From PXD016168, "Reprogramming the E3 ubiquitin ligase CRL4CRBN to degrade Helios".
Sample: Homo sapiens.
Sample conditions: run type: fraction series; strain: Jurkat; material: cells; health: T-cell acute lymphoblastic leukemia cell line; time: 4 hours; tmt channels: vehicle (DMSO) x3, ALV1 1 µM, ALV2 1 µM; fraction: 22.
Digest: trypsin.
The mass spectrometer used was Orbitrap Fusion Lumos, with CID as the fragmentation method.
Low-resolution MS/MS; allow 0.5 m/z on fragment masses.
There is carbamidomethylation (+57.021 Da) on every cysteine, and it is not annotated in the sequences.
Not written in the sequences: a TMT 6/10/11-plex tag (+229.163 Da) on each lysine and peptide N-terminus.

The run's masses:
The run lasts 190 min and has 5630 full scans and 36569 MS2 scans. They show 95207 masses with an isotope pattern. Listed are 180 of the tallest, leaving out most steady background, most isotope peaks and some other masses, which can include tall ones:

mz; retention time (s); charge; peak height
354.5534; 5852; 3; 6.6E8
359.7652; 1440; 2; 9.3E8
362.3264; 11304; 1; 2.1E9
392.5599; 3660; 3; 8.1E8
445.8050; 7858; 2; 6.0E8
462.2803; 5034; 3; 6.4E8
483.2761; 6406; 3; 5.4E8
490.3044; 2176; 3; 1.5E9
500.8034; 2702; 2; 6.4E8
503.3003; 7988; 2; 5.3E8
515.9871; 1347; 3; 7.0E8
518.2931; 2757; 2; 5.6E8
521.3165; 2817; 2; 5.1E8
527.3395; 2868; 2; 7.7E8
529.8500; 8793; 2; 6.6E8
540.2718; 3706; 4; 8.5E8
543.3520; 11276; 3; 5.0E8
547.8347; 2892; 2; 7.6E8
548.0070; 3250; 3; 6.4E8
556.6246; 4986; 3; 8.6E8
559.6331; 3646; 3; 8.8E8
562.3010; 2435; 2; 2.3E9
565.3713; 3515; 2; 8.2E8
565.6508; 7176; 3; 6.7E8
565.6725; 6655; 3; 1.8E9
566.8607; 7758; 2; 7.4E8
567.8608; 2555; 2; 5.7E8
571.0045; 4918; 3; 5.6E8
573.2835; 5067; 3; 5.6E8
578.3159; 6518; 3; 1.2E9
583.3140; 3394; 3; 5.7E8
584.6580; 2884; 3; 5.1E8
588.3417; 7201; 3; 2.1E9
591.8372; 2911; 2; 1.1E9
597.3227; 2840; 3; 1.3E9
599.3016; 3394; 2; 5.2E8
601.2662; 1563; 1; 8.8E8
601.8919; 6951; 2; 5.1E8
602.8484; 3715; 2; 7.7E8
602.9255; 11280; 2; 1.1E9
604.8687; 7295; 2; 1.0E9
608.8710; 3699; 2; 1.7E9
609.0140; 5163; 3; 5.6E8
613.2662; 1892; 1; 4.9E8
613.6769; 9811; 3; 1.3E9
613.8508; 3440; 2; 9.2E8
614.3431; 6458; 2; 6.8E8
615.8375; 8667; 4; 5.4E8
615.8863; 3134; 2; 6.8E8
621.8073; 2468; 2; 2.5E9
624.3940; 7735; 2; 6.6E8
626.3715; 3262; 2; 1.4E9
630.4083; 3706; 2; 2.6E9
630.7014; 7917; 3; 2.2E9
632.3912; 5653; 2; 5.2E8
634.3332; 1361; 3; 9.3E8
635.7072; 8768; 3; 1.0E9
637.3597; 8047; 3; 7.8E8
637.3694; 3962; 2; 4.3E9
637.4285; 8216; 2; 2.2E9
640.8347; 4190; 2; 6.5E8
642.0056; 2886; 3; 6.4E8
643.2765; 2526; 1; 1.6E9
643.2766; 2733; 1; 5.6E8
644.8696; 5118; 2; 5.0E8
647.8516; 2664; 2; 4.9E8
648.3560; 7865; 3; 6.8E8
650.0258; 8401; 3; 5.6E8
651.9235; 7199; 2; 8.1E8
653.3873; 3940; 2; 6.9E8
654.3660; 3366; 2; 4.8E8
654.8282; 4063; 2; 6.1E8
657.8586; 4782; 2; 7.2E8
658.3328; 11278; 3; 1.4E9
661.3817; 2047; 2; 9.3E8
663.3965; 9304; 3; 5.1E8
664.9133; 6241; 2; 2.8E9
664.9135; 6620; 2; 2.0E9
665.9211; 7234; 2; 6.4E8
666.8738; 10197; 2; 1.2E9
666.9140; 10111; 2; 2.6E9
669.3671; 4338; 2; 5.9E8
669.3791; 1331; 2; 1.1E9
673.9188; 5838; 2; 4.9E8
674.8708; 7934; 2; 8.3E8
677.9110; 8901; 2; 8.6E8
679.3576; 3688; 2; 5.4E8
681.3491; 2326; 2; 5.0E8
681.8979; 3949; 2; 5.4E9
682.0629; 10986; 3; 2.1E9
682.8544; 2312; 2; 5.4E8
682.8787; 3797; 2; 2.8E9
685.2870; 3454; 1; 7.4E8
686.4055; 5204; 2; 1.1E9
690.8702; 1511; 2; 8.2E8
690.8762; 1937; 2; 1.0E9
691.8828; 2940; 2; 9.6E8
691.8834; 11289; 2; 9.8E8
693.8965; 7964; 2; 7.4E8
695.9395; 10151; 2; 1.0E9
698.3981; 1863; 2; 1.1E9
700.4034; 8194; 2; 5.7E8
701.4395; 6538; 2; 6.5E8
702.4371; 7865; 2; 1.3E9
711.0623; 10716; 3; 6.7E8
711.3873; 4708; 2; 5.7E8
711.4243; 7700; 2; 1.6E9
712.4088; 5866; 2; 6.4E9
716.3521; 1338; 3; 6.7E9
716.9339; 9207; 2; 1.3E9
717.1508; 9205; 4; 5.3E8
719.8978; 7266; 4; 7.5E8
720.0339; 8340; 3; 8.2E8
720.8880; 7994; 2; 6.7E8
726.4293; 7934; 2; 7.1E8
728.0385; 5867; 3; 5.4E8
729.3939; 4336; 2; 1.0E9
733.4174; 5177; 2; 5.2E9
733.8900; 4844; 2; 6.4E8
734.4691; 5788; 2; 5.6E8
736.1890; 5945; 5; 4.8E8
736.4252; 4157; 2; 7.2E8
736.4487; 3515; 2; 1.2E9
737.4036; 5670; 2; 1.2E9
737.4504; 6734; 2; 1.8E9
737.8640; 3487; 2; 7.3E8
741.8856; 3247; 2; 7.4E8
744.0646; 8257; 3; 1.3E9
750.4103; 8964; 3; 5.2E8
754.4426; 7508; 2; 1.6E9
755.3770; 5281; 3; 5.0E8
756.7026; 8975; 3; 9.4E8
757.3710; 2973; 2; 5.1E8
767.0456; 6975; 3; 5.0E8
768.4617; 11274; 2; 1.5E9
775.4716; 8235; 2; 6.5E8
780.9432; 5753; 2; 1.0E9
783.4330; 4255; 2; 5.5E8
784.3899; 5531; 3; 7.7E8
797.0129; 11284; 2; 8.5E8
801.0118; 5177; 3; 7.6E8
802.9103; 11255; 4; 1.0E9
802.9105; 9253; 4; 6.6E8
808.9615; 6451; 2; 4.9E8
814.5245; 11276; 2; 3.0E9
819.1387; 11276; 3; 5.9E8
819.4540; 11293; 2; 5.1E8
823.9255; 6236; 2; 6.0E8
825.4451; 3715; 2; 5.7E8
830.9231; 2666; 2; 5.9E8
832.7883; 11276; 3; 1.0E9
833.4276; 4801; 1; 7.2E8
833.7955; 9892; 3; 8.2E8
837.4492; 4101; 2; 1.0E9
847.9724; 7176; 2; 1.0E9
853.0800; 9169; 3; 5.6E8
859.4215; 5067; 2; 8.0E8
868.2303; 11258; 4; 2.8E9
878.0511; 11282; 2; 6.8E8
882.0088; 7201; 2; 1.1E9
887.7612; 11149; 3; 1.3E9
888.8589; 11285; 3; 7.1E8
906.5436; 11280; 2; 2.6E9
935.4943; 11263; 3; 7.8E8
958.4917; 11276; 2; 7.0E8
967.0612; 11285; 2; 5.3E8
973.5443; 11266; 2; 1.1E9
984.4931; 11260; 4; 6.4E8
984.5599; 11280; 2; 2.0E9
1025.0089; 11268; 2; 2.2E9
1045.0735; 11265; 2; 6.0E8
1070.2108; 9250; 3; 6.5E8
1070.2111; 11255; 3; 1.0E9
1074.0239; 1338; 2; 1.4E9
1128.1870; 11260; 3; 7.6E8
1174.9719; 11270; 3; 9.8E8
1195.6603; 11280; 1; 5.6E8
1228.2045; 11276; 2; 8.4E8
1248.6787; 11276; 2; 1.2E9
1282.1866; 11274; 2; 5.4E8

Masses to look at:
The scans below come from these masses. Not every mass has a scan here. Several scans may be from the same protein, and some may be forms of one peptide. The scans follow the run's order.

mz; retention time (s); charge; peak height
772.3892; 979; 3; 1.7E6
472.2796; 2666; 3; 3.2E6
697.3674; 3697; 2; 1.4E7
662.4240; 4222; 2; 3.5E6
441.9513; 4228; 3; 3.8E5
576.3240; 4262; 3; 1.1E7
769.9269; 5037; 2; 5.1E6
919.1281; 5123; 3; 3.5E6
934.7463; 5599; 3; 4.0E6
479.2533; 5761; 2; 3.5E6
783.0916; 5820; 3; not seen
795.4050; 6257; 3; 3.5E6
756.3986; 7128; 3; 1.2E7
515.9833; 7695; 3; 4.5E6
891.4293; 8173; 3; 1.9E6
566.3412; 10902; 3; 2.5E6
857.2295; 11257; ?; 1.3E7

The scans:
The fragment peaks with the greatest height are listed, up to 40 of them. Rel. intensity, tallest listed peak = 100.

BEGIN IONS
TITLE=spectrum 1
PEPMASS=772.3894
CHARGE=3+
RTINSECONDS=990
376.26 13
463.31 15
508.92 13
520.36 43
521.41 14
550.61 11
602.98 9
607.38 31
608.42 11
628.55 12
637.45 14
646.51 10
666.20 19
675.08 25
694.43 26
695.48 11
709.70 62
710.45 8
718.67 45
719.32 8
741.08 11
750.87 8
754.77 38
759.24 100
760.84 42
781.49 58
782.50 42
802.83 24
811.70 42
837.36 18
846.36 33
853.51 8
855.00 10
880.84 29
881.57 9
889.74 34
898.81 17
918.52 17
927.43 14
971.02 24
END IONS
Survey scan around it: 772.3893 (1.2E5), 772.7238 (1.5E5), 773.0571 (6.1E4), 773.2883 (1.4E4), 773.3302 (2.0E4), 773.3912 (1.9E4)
First choice: PSSHSQYTSSGSVSSSGSK [99%]
Ion assignments:
mz,ion
376.26,y1
463.31,y2
520.36,y3
607.38,y4
694.43,y5
781.49,y6
853.51,b6
508.92,b7++
602.98,b9++
646.51,b10++
675.08,b11++
718.67,b12++
811.70,b14++
855.00,b15++
927.43,b17++
637.45,b10-H2O++
521.41,y3 isotope
608.42,y4 isotope
695.48,y5 isotope

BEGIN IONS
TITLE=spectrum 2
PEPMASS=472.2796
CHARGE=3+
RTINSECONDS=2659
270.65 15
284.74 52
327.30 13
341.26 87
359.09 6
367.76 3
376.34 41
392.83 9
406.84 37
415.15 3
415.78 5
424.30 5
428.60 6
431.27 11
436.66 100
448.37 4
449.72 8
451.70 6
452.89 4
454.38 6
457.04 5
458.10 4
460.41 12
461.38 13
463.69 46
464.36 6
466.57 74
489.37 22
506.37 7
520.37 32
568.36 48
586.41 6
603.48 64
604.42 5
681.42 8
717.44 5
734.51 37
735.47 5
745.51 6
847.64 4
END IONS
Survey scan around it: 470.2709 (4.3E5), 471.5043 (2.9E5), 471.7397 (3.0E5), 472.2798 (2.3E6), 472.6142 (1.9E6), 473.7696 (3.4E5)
First choice: SGGHLMNLK [99%]
Ion assignments:
mz,ion
376.34,y1
489.37,y2
603.48,y3
734.51,y4
367.76,y4++
847.64,y5
424.30,y5++
431.27,b3
568.36,b4
284.74,b4++
681.42,b5
341.26,b5++
406.84,b6++
463.69,b7++
520.37,b8++
586.41,y3-NH3
717.44,y4-NH3
466.57,precursor-H2O+++
604.42,y3 isotope
735.47,y4 isotope

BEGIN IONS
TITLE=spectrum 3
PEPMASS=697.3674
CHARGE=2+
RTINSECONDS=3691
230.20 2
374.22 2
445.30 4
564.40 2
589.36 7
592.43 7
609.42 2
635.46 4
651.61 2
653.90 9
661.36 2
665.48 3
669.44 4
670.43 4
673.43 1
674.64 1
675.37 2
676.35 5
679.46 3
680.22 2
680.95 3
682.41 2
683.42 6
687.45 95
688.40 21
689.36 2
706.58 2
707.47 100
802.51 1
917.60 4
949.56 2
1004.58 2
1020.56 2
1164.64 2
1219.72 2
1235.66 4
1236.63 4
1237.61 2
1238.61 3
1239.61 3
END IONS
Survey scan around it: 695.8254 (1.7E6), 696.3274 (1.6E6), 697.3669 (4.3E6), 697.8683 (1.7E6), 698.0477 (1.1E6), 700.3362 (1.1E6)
First choice: GSAFDPLSQSR [99%]
Ion assignments:
mz,ion
687.45,y6
949.56,y8
374.22,b2
445.30,b3
592.43,b4
707.47,b5
917.60,b7
1004.58,b8
1219.72,b10
669.44,y6-H2O
670.43,y6-NH3
564.40,a4
679.46,a5

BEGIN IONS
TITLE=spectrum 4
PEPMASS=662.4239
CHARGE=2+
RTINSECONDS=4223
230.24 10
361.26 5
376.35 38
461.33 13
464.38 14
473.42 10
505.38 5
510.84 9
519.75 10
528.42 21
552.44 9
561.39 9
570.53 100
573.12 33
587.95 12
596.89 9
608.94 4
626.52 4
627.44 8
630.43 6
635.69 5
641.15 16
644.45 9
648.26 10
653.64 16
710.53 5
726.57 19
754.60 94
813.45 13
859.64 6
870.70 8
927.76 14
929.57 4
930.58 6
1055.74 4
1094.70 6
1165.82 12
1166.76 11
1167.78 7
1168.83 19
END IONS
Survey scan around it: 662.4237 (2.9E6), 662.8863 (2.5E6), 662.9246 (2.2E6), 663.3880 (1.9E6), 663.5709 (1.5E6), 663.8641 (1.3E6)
First choice: VAPVSAPPK [95%]
Ion assignments:
mz,ion
376.35,y1
473.42,y2
570.53,y3
754.60,b6
552.44,y3-H2O
710.53,y5-H2O
930.58,b8-H2O
726.57,a6
653.64,precursor-H2O++

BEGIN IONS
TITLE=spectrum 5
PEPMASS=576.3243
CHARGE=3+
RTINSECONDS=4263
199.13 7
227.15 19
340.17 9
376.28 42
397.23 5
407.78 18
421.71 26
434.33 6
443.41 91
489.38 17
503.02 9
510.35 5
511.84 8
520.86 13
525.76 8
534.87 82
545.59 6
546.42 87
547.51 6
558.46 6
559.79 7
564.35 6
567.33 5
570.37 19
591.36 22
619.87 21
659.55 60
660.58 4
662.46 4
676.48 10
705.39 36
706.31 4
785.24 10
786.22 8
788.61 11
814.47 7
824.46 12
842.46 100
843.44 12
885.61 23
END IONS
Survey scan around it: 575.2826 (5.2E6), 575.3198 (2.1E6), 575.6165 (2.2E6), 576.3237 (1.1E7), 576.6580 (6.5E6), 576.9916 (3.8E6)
First choice: LCSDHPEIGIK [99%]
Ion assignments:
mz,ion
376.28,y1
489.38,y2
546.42,y3
659.55,y4
788.61,y5
885.61,y6
443.41,y6++
511.84,y7++
705.39,b4
842.46,b5
421.71,b5++
534.87,b7++
591.36,b8++
619.87,b9++
676.48,b10++
434.33,y6-H2O++
503.02,y7-H2O++
824.46,b5-H2O
525.76,b7-H2O++
570.37,precursor-H2O+++
547.51,y3 isotope
660.58,y4 isotope
706.31,b4 isotope
843.44,b5 isotope

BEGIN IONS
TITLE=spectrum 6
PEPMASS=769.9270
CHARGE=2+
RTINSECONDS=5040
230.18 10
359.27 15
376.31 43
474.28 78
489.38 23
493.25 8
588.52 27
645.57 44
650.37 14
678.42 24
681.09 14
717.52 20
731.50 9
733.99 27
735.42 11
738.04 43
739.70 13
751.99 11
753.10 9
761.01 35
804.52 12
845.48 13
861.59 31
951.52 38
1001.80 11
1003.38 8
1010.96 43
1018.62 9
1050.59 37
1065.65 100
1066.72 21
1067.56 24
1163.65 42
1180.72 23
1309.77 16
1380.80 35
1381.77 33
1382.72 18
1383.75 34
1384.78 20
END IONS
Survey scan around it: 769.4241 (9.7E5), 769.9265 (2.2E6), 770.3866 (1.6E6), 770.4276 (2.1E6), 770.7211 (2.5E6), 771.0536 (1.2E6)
First choice: EDGFGSEVIK [99%]
Ion assignments:
mz,ion
376.31,y1
489.38,y2
588.52,y3
717.52,y4
804.52,y5
861.59,y6
1065.65,y8
1180.72,y9
359.27,b1
474.28,b2
678.42,b4
735.42,b5
951.52,b7
1050.59,b8
1163.65,b9
650.37,a4
761.01,precursor-H2O++
1066.72,y8 isotope

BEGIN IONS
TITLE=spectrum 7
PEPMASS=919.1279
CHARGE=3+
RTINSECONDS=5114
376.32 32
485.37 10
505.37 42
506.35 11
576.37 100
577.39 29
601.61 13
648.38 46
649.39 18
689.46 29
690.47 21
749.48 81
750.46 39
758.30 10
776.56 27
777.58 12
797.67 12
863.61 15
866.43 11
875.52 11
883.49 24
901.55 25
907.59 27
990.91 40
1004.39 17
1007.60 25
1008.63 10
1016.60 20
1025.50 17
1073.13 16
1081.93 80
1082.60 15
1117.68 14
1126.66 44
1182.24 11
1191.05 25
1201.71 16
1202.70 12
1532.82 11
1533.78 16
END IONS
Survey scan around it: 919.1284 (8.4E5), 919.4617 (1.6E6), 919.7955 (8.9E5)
First choice: SPAYTPQNLDSESESGSSIAEK [99%]
Ion assignments:
mz,ion
376.32,y1
505.37,y2
576.37,y3
689.46,y4
776.56,y5
863.61,y6
1007.60,y8
1004.39,y17++
485.37,b3
648.38,b4
749.48,b5
1201.71,b9
1532.82,b12
990.91,b17++
1191.05,b21++
506.35,y2 isotope
577.39,y3 isotope
649.39,b4 isotope
750.46,b5 isotope
777.58,y5 isotope
1008.63,y8 isotope
1202.70,b9 isotope

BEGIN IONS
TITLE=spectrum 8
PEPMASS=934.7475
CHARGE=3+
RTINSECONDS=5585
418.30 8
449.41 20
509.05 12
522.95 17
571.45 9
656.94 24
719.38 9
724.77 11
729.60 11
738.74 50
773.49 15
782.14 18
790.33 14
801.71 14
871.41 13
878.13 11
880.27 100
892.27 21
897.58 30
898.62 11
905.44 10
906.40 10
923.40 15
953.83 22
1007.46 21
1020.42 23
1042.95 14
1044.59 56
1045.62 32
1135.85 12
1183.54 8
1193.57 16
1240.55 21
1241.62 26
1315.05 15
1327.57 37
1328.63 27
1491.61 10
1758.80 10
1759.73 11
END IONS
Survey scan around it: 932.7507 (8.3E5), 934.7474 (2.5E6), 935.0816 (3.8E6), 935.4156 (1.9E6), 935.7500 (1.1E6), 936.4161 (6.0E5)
First choice: NVHTTDFPGNYSGYDDAWDQDR [99%]
Ion assignments:
mz,ion
418.30,y3
719.38,y5
790.33,y6
905.44,y7
1020.42,y8
1183.54,y9
1240.55,y10
1327.57,y11
1758.80,y15
880.27,y15++
953.83,y16++
897.58,b6
449.41,b6++
1044.59,b7
522.95,b7++
571.45,b8++
656.94,b10++
738.74,b11++
782.14,b12++
892.27,b14++
1042.95,b17++
1135.85,b18++
1315.05,b21++
729.60,b11-H2O++
801.71,b13-H2O++
898.62,b6 isotope
1045.62,b7 isotope
1328.63,y11 isotope
1759.73,y15 isotope

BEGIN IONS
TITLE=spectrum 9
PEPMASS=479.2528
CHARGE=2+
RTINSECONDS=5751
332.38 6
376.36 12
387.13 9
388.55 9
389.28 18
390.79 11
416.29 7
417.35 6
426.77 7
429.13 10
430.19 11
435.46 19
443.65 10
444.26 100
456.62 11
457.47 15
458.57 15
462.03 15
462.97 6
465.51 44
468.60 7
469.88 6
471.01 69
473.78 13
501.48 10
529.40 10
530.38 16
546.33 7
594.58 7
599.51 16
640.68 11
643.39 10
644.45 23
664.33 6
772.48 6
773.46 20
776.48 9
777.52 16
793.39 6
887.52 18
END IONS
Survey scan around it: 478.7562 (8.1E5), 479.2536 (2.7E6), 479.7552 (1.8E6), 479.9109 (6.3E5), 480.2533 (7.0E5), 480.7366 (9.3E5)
First choice: unknown

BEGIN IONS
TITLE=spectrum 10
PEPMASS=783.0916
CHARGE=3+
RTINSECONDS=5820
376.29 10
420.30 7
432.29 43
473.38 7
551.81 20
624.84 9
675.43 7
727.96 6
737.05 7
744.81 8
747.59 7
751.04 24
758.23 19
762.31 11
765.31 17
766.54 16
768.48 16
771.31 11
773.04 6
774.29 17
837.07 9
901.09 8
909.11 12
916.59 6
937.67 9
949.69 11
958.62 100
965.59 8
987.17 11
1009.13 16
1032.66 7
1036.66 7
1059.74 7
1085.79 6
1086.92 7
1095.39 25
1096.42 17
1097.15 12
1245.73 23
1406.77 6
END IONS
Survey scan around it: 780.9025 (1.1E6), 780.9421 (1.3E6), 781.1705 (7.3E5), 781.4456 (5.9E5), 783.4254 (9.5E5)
First choice: TSLASSIGRPMTGAIQDGVTR [99%]
Ion assignments:
mz,ion
432.29,y4
675.43,y6
916.59,y9
1245.73,y12
909.11,y18++
965.59,y19++
1009.13,y20++
551.81,b9++
744.81,b13++
837.07,b15++
901.09,b16++
958.62,b17++
987.17,b18++
1036.66,b19++
1086.92,b20++
1085.79,b9-NH3
949.69,b17-H2O++
771.31,y7-NH3 or b14-H2O++

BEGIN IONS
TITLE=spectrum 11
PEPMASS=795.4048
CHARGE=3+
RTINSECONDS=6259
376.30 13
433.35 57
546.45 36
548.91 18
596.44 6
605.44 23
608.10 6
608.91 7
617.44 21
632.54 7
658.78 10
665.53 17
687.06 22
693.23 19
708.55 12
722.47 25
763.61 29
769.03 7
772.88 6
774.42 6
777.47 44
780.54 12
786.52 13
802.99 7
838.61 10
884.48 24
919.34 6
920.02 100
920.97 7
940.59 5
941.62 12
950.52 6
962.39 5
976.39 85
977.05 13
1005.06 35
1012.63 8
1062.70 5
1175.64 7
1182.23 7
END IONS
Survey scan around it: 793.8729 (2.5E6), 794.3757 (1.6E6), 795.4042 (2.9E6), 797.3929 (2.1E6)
First choice: DHADVSN[+0.9840]QLYACYAIGK [25%]; else DHADVSNQ[+0.9840]LYACYAIGK [15%]
Too few site-determining ions to place the modification firmly.
Ion assignments (top candidate):
mz,ion
376.30,y1
433.35,y2
546.45,y3
617.44,y4
780.54,y5
940.59,y6
708.55,y10++
802.99,b12++
884.48,b13++
920.02,b14++
976.39,b15++
1005.06,b16++

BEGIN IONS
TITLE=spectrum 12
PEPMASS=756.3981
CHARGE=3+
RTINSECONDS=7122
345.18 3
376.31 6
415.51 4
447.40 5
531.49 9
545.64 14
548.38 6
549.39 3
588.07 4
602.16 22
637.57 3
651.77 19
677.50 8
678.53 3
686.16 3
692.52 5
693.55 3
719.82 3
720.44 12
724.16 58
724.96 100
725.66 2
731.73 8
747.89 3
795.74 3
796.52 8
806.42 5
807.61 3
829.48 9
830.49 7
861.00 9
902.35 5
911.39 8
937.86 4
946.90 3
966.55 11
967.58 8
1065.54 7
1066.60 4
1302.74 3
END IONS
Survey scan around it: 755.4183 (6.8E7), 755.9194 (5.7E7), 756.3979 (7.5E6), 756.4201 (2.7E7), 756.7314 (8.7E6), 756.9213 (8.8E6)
First choice: FLSDHPYLVCEETAK [99%]
Ion assignments:
mz,ion
376.31,y1
447.40,y2
548.38,y3
677.50,y4
806.42,y5
966.55,y6
1065.54,y7
719.82,y10++
692.52,b4
829.48,b5
415.51,b5++
545.64,b7++
602.16,b8++
651.77,b9++
911.39,b13++
678.53,y4 isotope
807.61,y5 isotope
967.58,y6 isotope
1066.60,y7 isotope

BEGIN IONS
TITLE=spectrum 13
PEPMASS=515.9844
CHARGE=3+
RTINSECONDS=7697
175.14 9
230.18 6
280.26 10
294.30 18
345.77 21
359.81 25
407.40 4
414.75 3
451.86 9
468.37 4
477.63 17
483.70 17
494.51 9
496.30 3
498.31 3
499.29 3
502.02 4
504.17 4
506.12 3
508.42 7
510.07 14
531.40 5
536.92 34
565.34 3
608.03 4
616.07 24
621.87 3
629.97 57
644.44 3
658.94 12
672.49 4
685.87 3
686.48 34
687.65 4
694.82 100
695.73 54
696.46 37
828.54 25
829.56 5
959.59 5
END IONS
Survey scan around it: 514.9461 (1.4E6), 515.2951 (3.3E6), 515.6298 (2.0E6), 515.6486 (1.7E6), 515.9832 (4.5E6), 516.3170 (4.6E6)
First choice: KMPSLGWLR [99%]
Ion assignments:
mz,ion
175.14,y1
531.40,y4
644.44,y5
828.54,y7
414.75,y7++
959.59,y8
294.30,b1++
359.81,b2++
451.86,b4++
508.42,b5++
536.92,b6++
629.97,b7++
686.48,b8++
510.07,precursor-H2O+++
829.56,y7 isotope

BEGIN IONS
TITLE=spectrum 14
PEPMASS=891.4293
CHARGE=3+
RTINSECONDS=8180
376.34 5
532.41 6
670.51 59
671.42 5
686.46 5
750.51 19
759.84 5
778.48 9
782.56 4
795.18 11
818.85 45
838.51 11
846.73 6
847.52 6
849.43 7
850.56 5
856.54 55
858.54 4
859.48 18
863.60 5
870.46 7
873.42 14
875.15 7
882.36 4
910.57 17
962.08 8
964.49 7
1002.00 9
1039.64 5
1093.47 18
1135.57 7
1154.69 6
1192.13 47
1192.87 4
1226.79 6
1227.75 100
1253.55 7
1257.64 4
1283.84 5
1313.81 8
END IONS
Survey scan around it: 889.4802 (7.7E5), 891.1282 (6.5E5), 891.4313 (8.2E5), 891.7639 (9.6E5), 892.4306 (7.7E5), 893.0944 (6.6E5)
First choice: VQGGVPAGSDEYEDECPHLIALS [99%]
Ion assignments:
mz,ion
750.51,y7
910.57,y8
1039.64,y9
1154.69,y10
1002.00,y18++
670.51,b5
838.51,b7
1226.79,b11
962.08,b16++
1135.57,b19++
1192.13,b20++
1227.75,b21++
686.46,b12-H2O++
671.42,b5 isotope

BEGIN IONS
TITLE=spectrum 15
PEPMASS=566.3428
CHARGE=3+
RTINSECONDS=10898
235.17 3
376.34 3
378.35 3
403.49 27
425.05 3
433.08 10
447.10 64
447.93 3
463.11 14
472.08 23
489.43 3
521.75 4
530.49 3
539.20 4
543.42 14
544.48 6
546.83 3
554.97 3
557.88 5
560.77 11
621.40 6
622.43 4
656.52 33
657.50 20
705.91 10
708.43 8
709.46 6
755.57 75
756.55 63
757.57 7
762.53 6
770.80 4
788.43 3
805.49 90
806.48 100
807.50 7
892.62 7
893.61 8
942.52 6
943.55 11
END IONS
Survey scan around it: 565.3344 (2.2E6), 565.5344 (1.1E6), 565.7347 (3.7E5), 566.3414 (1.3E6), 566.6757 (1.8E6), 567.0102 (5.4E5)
First choice: SLIIVHPSWFIR [99%]
Ion assignments:
mz,ion
621.40,y4
708.43,y5
805.49,y6
403.49,y6++
942.52,y7
472.08,y7++
543.42,b3
656.52,b4
755.57,b5
892.62,b6
447.10,b6++
788.43,y6-NH3
463.11,y7-H2O++ or y7-NH3++
560.77,precursor-H2O+++
544.48,b3 isotope

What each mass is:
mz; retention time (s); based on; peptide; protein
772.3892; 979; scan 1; PSSHSQYTSSGSVSSSGSK; MED1
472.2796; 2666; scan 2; SGGHLMNLK; MED1
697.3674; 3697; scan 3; GSAFDPLSQSR; IFT88
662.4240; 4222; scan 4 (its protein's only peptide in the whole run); VAPVSAPPK; TAF4B (rests on one peptide)
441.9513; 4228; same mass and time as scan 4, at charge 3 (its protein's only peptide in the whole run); VAPVSAPPK; TAF4B (rests on one peptide)
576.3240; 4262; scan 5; LCSDHPEIGIK; ZNF292
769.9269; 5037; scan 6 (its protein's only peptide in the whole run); EDGFGSEVIK; ZNF711 (rests on one peptide)
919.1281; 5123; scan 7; SPAYTPQNLDSESESGSSIAEK; MED1
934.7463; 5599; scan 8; NVHTTDFPGNYSGYDDAWDQDR; POLR1C
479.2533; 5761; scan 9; not assigned; -
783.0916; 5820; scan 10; TSLASSIGRPMTGAIQDGVTR; IFT88
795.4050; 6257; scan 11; DHADVSN[+0.9840]QLYACYAIGK (only a guess); ATP6V1B2, if the peptide is right
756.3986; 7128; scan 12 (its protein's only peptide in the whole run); FLSDHPYLVCEETAK; CDC37L1 (rests on one peptide)
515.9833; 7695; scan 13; KMPSLGWLR; BNIP2
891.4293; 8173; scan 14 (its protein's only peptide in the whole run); VQGGVPAGSDEYEDECPHLIALS; RIOK2 (rests on one peptide)
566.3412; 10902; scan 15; SLIIVHPSWFIR; BNIP2 (or a close relative)
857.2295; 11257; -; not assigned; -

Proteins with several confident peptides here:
- Scans 1, 2 and 7: 3 peptides of Mediator of RNA polymerase II transcription subunit 1 (MED1, Q15648). These scans cover residues 215-223, 1077-1095 and 1453-1474 of its 1581 residues.
- Scans 3 and 10: 2 peptides of Intraflagellar transport protein 88 homolog (IFT88, Q13099). These scans cover residues 73-93 and 110-120 of its 824 residues.
- Scans 13 and 15: 2 peptides of BCL2/adenovirus E1B 19 kDa protein-interacting protein 2 (BNIP2, Q12982). These scans cover residues 219-227 and 243-254 of its 314 residues. 1 of the peptides could also come from a close relative.